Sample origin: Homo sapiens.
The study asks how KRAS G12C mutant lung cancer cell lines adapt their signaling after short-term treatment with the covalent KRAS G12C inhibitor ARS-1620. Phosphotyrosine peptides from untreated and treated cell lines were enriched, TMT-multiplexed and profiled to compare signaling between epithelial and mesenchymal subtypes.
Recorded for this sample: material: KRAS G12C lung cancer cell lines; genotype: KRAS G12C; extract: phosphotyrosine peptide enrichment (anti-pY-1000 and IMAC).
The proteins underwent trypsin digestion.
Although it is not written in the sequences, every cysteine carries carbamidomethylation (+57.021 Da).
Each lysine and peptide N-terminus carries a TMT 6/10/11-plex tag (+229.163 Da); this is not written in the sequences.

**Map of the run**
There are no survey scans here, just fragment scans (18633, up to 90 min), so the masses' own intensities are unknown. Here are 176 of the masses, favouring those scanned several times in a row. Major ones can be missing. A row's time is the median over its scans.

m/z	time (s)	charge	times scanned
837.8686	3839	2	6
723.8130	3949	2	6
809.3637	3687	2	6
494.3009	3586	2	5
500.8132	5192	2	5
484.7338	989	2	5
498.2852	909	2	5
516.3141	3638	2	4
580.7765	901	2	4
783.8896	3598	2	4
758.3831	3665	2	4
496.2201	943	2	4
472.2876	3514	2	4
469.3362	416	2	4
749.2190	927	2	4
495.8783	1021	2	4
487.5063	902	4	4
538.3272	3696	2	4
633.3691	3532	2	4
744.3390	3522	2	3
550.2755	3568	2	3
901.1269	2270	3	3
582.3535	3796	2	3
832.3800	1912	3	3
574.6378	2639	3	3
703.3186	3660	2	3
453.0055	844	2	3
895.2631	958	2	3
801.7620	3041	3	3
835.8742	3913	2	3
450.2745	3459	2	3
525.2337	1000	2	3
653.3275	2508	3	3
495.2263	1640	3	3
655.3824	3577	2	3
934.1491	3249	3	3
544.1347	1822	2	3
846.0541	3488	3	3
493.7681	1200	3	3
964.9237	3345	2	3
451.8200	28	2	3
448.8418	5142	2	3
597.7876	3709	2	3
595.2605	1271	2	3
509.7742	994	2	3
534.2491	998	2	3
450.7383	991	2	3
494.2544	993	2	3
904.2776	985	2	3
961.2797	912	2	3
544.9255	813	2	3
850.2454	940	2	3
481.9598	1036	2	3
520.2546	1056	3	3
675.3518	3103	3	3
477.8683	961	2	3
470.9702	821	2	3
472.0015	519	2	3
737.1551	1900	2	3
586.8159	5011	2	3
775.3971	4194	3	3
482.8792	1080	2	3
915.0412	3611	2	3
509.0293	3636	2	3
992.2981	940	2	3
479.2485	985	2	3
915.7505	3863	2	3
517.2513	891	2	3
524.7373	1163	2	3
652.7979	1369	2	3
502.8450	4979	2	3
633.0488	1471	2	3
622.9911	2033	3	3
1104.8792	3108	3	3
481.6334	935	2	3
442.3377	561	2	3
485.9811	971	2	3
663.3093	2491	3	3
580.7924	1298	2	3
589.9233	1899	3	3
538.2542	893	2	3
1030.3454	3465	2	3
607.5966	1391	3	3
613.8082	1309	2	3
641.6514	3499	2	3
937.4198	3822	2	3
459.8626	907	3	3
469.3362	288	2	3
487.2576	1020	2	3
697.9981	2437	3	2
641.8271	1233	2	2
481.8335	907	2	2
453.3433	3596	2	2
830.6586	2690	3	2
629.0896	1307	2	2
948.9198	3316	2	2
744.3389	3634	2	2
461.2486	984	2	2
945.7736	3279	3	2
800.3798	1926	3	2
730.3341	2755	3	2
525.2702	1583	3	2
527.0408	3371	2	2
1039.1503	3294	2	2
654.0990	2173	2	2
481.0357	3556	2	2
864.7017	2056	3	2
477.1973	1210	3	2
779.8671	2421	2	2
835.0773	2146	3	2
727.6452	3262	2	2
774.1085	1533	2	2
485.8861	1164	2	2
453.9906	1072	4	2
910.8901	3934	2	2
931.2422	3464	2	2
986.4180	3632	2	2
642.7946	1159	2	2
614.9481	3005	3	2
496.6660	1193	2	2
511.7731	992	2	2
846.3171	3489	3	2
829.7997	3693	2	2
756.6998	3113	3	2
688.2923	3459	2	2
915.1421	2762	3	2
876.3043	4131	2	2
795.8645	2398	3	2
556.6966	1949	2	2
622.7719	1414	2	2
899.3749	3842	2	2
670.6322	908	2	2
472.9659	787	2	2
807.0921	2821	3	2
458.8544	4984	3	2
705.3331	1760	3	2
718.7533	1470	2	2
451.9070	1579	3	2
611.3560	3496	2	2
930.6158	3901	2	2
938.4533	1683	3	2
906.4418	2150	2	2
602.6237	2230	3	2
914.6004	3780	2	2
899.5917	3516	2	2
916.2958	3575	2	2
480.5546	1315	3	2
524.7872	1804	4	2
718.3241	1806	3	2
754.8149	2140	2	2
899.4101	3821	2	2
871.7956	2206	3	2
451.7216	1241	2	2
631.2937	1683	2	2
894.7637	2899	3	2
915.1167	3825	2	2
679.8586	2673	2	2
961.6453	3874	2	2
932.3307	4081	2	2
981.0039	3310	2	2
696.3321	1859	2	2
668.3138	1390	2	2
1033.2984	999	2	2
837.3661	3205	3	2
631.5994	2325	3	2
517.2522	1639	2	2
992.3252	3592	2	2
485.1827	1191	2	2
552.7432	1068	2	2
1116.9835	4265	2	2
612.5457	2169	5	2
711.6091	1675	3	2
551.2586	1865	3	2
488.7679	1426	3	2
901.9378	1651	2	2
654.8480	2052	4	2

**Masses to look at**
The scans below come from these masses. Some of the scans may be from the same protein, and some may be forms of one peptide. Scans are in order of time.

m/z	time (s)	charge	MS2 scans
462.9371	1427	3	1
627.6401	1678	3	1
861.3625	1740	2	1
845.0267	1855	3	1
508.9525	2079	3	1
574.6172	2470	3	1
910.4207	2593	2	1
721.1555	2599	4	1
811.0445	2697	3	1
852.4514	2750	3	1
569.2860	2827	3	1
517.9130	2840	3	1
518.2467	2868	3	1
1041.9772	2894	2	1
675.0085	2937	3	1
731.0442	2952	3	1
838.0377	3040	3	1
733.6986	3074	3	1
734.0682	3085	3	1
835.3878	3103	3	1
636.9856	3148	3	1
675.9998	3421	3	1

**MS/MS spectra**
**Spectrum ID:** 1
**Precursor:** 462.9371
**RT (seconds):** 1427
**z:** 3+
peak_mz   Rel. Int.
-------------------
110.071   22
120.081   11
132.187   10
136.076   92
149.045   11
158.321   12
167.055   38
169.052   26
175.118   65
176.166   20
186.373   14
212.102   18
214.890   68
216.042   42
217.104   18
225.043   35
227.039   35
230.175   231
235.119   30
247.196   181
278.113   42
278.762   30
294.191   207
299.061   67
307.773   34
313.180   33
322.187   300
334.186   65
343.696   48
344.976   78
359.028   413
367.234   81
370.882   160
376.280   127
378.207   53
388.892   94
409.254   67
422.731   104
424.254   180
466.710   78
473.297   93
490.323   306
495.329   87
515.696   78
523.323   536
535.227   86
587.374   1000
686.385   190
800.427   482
Assignment: HGVYNPNK (confidence 95%)
Source protein: Malate dehydrogenase, mitochondrial (MDH2, P40926)
Matched peaks: 110.071 imm H, 136.076 imm Y, 212.102 int(NP), 278.113 int(YN), 294.191 y3++, 343.696 b4++, 367.234 b1+, 376.280 y1+, 424.254 b2+, 473.297 y2-NH3+, 490.323 y2+, 495.329 a3+, 523.323 b3+, 587.374 y3+, 686.385 b4+, 800.427 b5+

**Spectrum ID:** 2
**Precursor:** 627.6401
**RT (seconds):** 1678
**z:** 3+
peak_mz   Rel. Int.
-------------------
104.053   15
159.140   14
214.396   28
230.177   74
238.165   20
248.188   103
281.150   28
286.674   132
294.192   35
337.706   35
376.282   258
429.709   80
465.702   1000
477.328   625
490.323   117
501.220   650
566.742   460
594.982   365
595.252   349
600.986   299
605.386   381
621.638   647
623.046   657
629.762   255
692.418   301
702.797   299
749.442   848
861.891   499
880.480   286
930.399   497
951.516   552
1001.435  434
Assignment: ARDY[+79.9663]DAMGSQTK (confidence 99%)
Source protein: RuvB-like 2 (RUVBL2, Q9Y230)
Matched peaks: 104.053 imm M, 286.674 b3++, 294.192 y3-H2O++, 337.706 y4-H2O++, 376.282 y1+, 465.702 b5++, 477.328 y2+, 501.220 b6++, 566.742 b7++, 594.982 prec-H3PO4+++, 595.252 b8++, 605.386 y3+, 621.638 prec-H2O+++, 629.762 b9-H2O++, 692.418 y4+, 702.797 b10++, 749.442 y5+, 880.480 y6+, 930.399 b5+, 951.516 y7+, 1001.435 b6+

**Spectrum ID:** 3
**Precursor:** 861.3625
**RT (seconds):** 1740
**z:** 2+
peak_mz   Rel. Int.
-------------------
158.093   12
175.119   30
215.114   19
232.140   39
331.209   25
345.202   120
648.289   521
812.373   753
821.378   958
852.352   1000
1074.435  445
Assignment: DGMDNQGGY[+79.9663]GSVGR (confidence 90%)
Source protein: Heterogeneous nuclear ribonucleoprotein H3 (HNRNPH3, P31942)
Matched peaks: 158.093 y1-NH3+, 175.119 y1+, 215.114 y2-NH3+, 232.140 y2+, 331.209 y3+, 648.289 b4+, 812.373 prec-H3PO4++, 852.352 prec-H2O++, 1074.435 y10+

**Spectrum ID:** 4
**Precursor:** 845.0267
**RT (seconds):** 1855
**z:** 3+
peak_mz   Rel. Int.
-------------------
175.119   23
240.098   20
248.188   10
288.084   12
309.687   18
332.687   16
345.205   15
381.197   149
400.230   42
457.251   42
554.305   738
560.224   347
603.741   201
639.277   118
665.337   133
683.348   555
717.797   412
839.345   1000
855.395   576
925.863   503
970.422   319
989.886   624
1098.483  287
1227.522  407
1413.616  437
Assignment: MREDY[+79.9663]DSVEQDGDEPGPQR at M+1 (confidence 99%)
Source protein: RNA-binding protein 8A (RBM8A, Q9Y5S9)
Matched peaks: 175.119 y1+, 288.084 int(DGD), 381.197 b4++, 400.230 y3+, 457.251 y4+, 554.305 y5+, 560.224 b6++, 603.741 b7++, 665.337 y6-H2O+, 683.348 y6+, 717.797 b9++, 839.345 b11++, 855.395 y8+, 970.422 y9+, 989.886 b14++, 1098.483 y10+, 1227.522 y11+, 1413.616 y13+

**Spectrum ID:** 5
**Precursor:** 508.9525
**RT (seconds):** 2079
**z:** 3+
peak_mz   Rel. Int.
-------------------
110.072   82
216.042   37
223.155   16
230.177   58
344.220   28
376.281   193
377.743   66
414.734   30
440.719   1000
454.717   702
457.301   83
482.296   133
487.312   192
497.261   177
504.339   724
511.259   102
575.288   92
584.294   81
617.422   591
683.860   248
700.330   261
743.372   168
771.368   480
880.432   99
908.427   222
Assignment: NLY[+79.9663]AHIQK (confidence 99%)
Source protein: Receptor-type tyrosine-protein phosphatase F (PTPRF, P10586)
Matched peaks: 110.072 imm H, 216.042 imm Y(ph), 344.220 b1+, 376.281 y1+, 377.743 y4++, 454.717 b5++, 457.301 b2+, 487.312 y2-NH3+, 504.339 y2+, 511.259 b6++, 575.288 b7++, 617.422 y3+, 700.330 b3+, 743.372 a4+, 771.368 b4+, 880.432 a5+, 908.427 b5+

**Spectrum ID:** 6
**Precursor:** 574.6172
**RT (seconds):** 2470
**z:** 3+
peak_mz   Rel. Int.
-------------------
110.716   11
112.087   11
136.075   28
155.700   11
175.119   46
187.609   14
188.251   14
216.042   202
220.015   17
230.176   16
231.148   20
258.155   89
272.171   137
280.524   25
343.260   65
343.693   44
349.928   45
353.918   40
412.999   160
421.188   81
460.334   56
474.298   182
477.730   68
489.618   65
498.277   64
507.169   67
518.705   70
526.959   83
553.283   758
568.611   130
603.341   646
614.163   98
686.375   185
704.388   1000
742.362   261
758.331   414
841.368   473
Assignment: LMETLM[+15.9949]Y[+79.9663]SRPR (confidence 90%)
Source protein: SLIT and NTRK-like protein 6 (SLITRK6, Q9H5Y7)
Matched peaks: 112.087 imm R-NH3, 136.075 imm Y, 175.119 y1+, 216.042 imm Y(ph), 258.155 y4++, 272.171 y2+, 343.260 b1+, 474.298 b2+, 498.277 y4-NH3+, 553.283 prec-CH4SO+++, 568.611 prec-H2O+++, 603.341 b3+, 686.375 b4-H2O+, 704.388 b4+, 758.331 y5+, 841.368 y6-CH4SO+

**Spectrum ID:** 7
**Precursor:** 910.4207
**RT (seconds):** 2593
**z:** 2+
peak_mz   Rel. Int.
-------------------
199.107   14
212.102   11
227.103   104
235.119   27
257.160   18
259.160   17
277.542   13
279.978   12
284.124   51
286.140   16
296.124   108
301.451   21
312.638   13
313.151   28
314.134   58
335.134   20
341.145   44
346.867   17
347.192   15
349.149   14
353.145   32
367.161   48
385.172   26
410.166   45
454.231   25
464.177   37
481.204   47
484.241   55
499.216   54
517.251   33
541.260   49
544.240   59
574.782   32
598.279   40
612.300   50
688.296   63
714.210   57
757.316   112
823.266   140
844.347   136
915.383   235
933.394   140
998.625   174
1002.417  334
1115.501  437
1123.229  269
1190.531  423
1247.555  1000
Assignment: Y[+79.9663]ASGSSASLGGPESAVA (confidence 90%)
Source protein: Plectin (PLEC, Q15149)
Matched peaks: 199.107 int(PE-CO), 212.102 int(GGP), 227.103 int(PE), 284.124 int(GPE), 296.124 int(PES-H2O), 314.134 int(PES), 341.145 int(GGPE), 347.192 y4+, 385.172 int(PESA), 484.241 int(PESAV), 544.240 b2+, 612.300 y7-H2O+, 688.296 b4+, 757.316 b5-H2O+, 844.347 b6-H2O+, 915.383 b7-H2O+, 933.394 b7+, 1002.417 b8-H2O+, 1115.501 b9-H2O+, 1190.531 b10+, 1247.555 b11+

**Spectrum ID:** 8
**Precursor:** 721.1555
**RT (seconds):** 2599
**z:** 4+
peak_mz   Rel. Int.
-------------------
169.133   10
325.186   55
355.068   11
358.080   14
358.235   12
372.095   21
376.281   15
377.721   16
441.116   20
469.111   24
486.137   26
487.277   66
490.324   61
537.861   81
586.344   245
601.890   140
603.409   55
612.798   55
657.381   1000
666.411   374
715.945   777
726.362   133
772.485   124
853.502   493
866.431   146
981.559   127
Assignment: QEVAPVQY[+79.9663]NIVEQNKLNK (confidence 99%)
Source protein: Roundabout homolog 1 (ROBO1, Q9Y6N7)
Matched peaks: 358.080 int(Y[+79.9663]N), 358.235 b1+, 376.281 y1+, 487.277 b2+, 490.324 y2+, 537.861 y5++, 586.344 b3+, 601.890 y6++, 603.409 y3+, 657.381 b4+, 666.411 y7++, 715.945 y8++, 772.485 y9++, 853.502 b6+, 981.559 b7+

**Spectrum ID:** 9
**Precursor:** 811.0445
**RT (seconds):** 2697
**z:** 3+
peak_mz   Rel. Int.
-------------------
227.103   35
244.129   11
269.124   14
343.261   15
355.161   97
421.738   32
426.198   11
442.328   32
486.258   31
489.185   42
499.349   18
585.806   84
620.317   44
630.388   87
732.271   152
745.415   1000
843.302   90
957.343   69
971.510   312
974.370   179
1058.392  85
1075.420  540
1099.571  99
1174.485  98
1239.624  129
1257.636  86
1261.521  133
Assignment: LVGMDPEQASVTNQNEY[+79.9663]AR (confidence 99%)
Source protein: Palmitoyltransferase ZDHHC20 (ZDHHC20, Q5W0Z9)
Matched peaks: 227.103 int(PE), 343.261 b1+, 355.161 int(PEQ), 426.198 int(PEQA), 442.328 b2+, 489.185 y3+, 499.349 b3+, 630.388 b4+, 732.271 y5+, 745.415 b5+, 843.302 y6-NH3+, 957.343 y7-NH3+, 971.510 b7+, 974.370 y7+, 1058.392 y8-NH3+, 1075.420 y8+, 1099.571 b8+, 1174.485 y9+, 1239.624 b10-H2O+, 1257.636 b10+, 1261.521 y10+

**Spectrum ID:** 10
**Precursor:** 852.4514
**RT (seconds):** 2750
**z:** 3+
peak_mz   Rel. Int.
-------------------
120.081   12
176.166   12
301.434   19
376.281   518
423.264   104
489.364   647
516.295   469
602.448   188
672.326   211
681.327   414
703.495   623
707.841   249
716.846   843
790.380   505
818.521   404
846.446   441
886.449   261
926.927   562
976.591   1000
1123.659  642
Assignment: KEEADY[+79.9663]SAFGTDTLIK (confidence 99%)
Source protein: Partitioning defective 6 homolog beta (PARD6B, Q9BYG5)
Matched peaks: 120.081 imm F, 376.281 y1+, 423.264 b3++, 489.364 y2+, 516.295 b5++, 602.448 y3+, 672.326 b7-H2O++, 681.327 b7++, 703.495 y4+, 707.841 b8-H2O++, 716.846 b8++, 790.380 b9++, 818.521 y5+, 846.446 prec-H2O+++, 926.927 b12++, 976.591 y7+, 1123.659 y8+

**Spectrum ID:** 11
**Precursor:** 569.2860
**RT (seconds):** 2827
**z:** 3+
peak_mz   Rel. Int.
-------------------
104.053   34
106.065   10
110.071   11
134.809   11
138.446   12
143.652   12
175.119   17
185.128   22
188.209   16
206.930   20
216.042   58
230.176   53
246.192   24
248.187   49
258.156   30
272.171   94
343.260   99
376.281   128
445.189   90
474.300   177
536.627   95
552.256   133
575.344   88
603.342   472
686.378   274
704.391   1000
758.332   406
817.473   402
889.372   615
Against scan 6, the neutral mass is about 15.99 Da lighter. Recurring here: that scan's b1+, b2+, b3+, b4+, y1+, y2+, y4++ and y5+.
Assignment: LMETLMY[+79.9663]SRPR (confidence 99%)
Source protein: SLIT and NTRK-like protein 6 (SLITRK6, Q9H5Y7)
Matched peaks: 104.053 imm M, 175.119 y1+, 216.042 imm Y(ph), 258.156 y4++, 272.171 y2+, 343.260 b1+, 445.189 y6++, 474.300 b2+, 536.627 prec-H3PO4+++, 552.256 y8++, 575.344 a3+, 603.342 b3+, 686.378 b4-H2O+, 704.391 b4+, 758.332 y5+, 817.473 b5+, 889.372 y6+

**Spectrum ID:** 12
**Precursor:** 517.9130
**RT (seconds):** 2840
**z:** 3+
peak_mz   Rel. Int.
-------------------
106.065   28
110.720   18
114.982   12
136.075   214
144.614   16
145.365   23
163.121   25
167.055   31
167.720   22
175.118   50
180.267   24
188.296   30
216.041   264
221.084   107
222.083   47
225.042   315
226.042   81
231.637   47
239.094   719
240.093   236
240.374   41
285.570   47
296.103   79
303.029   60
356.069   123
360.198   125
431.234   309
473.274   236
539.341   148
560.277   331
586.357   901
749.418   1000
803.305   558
Assignment: GWLYY[+79.9663]EAGQR (confidence 99%)
Source protein: Plectin (PLEC, Q15149)
Matched peaks: 136.075 imm Y, 175.118 y1+, 216.041 imm Y(ph), 360.198 y3+, 431.234 y4+, 473.274 b2+, 560.277 y5+, 586.357 b3+, 749.418 b4+, 803.305 y6+

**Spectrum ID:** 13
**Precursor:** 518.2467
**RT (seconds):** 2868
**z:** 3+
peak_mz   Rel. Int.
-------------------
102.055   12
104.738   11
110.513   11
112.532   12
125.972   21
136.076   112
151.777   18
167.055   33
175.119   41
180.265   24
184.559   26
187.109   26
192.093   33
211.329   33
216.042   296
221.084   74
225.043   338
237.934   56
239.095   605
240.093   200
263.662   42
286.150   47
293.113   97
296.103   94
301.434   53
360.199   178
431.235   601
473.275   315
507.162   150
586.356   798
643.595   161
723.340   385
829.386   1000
Assignment: GWLY[+79.9663]YEAGQR at M+1 (confidence 99%)
Source protein: Plectin (PLEC, Q15149)
Matched peaks: 102.055 imm E, 136.076 imm Y, 175.119 y1+, 216.042 imm Y(ph), 286.150 y2-NH3+, 293.113 int(YE), 360.199 y3+, 431.235 y4+, 473.275 b2+, 586.356 b3+, 723.340 y6+, 829.386 b4+

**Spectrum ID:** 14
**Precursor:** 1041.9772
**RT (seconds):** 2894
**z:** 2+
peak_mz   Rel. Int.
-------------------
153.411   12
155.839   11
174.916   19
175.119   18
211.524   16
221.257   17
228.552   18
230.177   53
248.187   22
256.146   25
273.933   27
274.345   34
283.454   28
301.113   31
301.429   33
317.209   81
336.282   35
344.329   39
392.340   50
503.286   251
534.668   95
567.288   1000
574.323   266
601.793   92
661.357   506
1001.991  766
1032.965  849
Assignment: SWASPVY[+79.9663]TEADGTFSR (confidence 80%) or SWASPVYT[+79.9663]EADGTFSR (confidence 5%)
These differ only in where the modification sits.
Source protein: a variant or close relative of LIM domain only protein 7 (LMO7, Q8WWI1)
Matched peaks (best match): 175.119 y1+, 317.209 b1+, 503.286 b2+, 567.288 y5+, 574.323 b3+, 661.357 b4+, 1032.965 prec-H2O++

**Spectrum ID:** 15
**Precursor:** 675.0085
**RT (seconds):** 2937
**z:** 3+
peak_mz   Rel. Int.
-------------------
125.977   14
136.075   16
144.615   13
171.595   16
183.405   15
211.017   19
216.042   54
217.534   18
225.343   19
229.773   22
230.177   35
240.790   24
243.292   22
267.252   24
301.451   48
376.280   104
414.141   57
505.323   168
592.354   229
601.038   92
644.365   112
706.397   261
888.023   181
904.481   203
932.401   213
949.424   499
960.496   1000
Assignment: WIDATSGIY[+79.9663]NSEK at M+1 (confidence 85%) or WIDAT[+79.9663]SGIYNSEK at M+1 (confidence 5%) or WIDATS[+79.9663]GIYNSEK at M+1 (confidence 5%)
These differ only in where the modification sits.
Source protein: LIM domain only protein 7 (LMO7, Q8WWI1)
Matched peaks (best match): 136.075 imm Y, 216.042 imm Y(ph), 376.280 y1+, 505.323 y2+, 592.354 y3+, 644.365 b3+, 706.397 y4+, 932.401 y5-NH3+, 949.424 y5+, 960.496 b7+

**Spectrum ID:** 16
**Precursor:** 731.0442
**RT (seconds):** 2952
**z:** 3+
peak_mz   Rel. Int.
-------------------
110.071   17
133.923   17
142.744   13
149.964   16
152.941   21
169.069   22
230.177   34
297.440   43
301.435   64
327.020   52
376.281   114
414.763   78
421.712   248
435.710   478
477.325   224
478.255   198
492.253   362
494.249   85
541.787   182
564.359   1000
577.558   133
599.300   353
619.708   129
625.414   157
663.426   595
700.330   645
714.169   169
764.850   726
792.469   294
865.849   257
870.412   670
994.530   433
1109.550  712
Assignment: LFY[+79.9663]HIVDSDEVSTK (confidence 99%)
Source protein: Structural maintenance of chromosomes protein 3 (SMC3, Q9UQE7)
Matched peaks: 110.071 imm H, 376.281 y1+, 435.710 b4++, 477.325 y2+, 492.253 b5++, 541.787 b6++, 564.359 y3+, 599.300 b7++, 663.426 y4+, 700.330 b9++, 764.850 b10++, 792.469 y5+, 870.412 b4+, 994.530 y7+, 1109.550 y8+

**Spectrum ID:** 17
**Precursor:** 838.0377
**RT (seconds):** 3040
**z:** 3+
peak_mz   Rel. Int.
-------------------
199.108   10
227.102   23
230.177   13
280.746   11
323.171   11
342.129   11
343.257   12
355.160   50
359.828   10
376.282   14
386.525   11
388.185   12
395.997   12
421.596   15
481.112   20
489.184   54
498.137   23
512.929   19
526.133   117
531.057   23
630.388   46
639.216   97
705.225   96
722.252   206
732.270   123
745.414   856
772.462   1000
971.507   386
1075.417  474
Assignment: LVGMDPEQAS[+79.9663]VTNQNEY[+79.9663]AR at M+1 (confidence 80%) or LVGMDPEQASVT[+79.9663]NQNEY[+79.9663]AR at M+1 (confidence 10%)
These differ only in where the modification sits.
Source protein: Palmitoyltransferase ZDHHC20 (ZDHHC20, Q5W0Z9)
Matched peaks (best match): 199.108 int(PE-CO), 227.102 int(PE), 342.129 int(DPE), 343.257 b1+, 355.160 int(PEQ), 489.184 y3+, 630.388 b4+, 732.270 y5+, 745.414 b5+, 971.507 b7+, 1075.417 y8+

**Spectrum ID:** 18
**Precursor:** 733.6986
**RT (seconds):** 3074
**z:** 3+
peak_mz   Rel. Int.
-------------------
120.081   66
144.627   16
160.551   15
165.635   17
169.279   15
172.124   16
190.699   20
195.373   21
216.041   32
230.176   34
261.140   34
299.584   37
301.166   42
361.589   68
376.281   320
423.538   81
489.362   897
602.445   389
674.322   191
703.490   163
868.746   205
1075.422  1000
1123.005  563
Assignment: EEADY[+79.9663]SAFGTDTLIK at M+1 (confidence 85%)
Source protein: Partitioning defective 6 homolog beta (PARD6B, Q9BYG5)
Matched peaks: 120.081 imm F, 216.041 imm Y(ph), 376.281 y1+, 489.362 y2+, 602.445 y3+, 674.322 b4+, 703.490 y4+, 1075.422 b7+

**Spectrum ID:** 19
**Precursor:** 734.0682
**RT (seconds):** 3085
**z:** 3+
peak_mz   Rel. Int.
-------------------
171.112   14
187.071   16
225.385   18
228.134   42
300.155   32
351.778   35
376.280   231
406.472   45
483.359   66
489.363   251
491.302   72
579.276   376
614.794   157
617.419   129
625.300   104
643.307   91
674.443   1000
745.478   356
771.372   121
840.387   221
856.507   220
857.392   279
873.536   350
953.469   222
Assignment: GIY[+79.9663]QSLEGAVQAGQLK (confidence 99%)
Source protein: Plectin (PLEC, Q15149)
Matched peaks: 171.112 int(AV), 187.071 int(EG), 228.134 int(VQ), 300.155 int(LEG), 376.280 y1+, 489.363 y2+, 617.419 y3+, 625.300 b3-H2O+, 643.307 b3+, 674.443 y4+, 745.478 y5+, 771.372 b4+, 840.387 b5-H2O+, 856.507 y6-NH3+, 873.536 y6+, 953.469 b6-H2O+

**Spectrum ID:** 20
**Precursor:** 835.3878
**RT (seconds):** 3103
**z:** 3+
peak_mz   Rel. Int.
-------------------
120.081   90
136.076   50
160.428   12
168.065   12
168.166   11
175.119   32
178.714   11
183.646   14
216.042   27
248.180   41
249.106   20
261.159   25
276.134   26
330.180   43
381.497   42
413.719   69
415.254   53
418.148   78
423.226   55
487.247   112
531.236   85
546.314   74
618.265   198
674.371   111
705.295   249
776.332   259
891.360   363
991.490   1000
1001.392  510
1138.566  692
Assignment: TTNQSTEFLSFQDASSLY[+79.9663]R (confidence 90%)
Source protein: SLIT and NTRK-like protein 6 (SLITRK6, Q9H5Y7)
Matched peaks: 120.081 imm F, 136.076 imm Y, 175.119 y1+, 216.042 imm Y(ph), 261.159 int(FL), 276.134 int(FQ), 418.148 y2+, 531.236 y3+, 546.314 b3+, 618.265 y4+, 674.371 b4+, 705.295 y5+, 776.332 y6+, 891.360 y7+, 991.490 b7+, 1138.566 b8+

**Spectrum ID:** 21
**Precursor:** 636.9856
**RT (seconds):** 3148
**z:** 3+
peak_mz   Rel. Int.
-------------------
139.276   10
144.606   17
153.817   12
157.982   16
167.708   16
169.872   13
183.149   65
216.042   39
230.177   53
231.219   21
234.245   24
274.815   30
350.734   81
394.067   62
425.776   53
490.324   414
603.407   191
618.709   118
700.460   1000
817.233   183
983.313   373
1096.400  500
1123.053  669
Assignment: GNS[+79.9663]DGY[+79.9663]IIPINK (confidence 90%)
Source protein: Adhesion G protein-coupled receptor L2 (ADGRL2, O95490)
Matched peaks: 216.042 imm Y(ph), 350.734 y4++, 490.324 y2+, 603.407 y3+, 700.460 y4+, 983.313 b6+, 1096.400 b7+

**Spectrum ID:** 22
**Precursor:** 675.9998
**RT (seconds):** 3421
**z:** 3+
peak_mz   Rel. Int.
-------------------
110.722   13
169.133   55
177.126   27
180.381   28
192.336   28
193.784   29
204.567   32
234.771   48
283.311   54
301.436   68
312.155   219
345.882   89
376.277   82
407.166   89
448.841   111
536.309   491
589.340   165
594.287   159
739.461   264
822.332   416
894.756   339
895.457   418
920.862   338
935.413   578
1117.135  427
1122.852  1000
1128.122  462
Assignment: YGY[+79.9663]EIPVDMLCK (confidence 85%)
Source protein: Proteasome subunit alpha type-6 (PSMA6, P60900)
Matched peaks: 312.155 int(PVD), 376.277 y1+, 536.309 y2+, 822.332 b4+, 895.457 y5+, 935.413 b5+

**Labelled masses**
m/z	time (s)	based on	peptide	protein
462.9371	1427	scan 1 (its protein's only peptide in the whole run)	HGVYNPNK	MDH2 (rests on one peptide)
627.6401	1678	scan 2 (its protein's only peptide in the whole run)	ARDY[+79.9663]DAMGSQTK	RUVBL2 (rests on one peptide)
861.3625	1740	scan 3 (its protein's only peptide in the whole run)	DGMDNQGGY[+79.9663]GSVGR	HNRNPH3 (rests on one peptide)
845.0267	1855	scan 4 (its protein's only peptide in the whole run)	MREDY[+79.9663]DSVEQDGDEPGPQR at M+1	RBM8A (rests on one peptide)
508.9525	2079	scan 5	NLY[+79.9663]AHIQK	PTPRF
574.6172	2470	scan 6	LMETLM[+15.9949]Y[+79.9663]SRPR	SLITRK6
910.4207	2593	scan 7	Y[+79.9663]ASGSSASLGGPESAVA	PLEC
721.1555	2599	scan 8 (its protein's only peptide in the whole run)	QEVAPVQY[+79.9663]NIVEQNKLNK	ROBO1 (rests on one peptide)
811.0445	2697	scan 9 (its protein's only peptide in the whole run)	LVGMDPEQASVTNQNEY[+79.9663]AR	ZDHHC20 (rests on one peptide)
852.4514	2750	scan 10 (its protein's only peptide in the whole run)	KEEADY[+79.9663]SAFGTDTLIK	PARD6B (rests on one peptide)
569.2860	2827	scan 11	LMETLMY[+79.9663]SRPR	SLITRK6
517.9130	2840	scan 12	GWLYY[+79.9663]EAGQR	PLEC
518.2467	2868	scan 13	GWLY[+79.9663]YEAGQR at M+1	PLEC
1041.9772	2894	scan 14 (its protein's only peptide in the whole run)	SWASPVY[+79.9663]TEADGTFSR (site uncertain)	a variant or close relative of LMO7 (rests on one peptide)
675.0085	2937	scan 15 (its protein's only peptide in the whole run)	WIDATSGIY[+79.9663]NSEK at M+1 (site uncertain)	LMO7 (rests on one peptide)
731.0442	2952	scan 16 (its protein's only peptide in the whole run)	LFY[+79.9663]HIVDSDEVSTK	SMC3 (rests on one peptide)
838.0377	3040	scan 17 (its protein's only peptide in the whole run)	LVGMDPEQAS[+79.9663]VTNQNEY[+79.9663]AR at M+1 (site uncertain)	ZDHHC20 (rests on one peptide)
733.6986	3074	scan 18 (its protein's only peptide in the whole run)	EEADY[+79.9663]SAFGTDTLIK at M+1	PARD6B (rests on one peptide)
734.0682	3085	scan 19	GIY[+79.9663]QSLEGAVQAGQLK	PLEC
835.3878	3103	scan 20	TTNQSTEFLSFQDASSLY[+79.9663]R	SLITRK6
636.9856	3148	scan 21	GNS[+79.9663]DGY[+79.9663]IIPINK	ADGRL2
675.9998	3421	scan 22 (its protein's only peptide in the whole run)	YGY[+79.9663]EIPVDMLCK	PSMA6 (rests on one peptide)

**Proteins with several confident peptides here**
- Scans 6, 11 and 20: 2 peptides of SLIT and NTRK-like protein 6 (SLITRK6, Q9H5Y7). These scans cover residues 739-757 and 799-809 of its 841 residues.
- Scans 7, 12, 13 and 19: 3 peptides of Plectin (PLEC, Q15149). These scans cover residues 478-493, 4514-4523 and 4668-4684 of its 4684 residues.
- Scans 10 and 18: 2 peptides of Partitioning defective 6 homolog beta (PARD6B, Q9BYG5). These scans cover residues 96-111 of its 372 residues.
- Scans 14 and 15: 2 peptides of LIM domain only protein 7 (LMO7, Q8WWI1) or of its close relatives.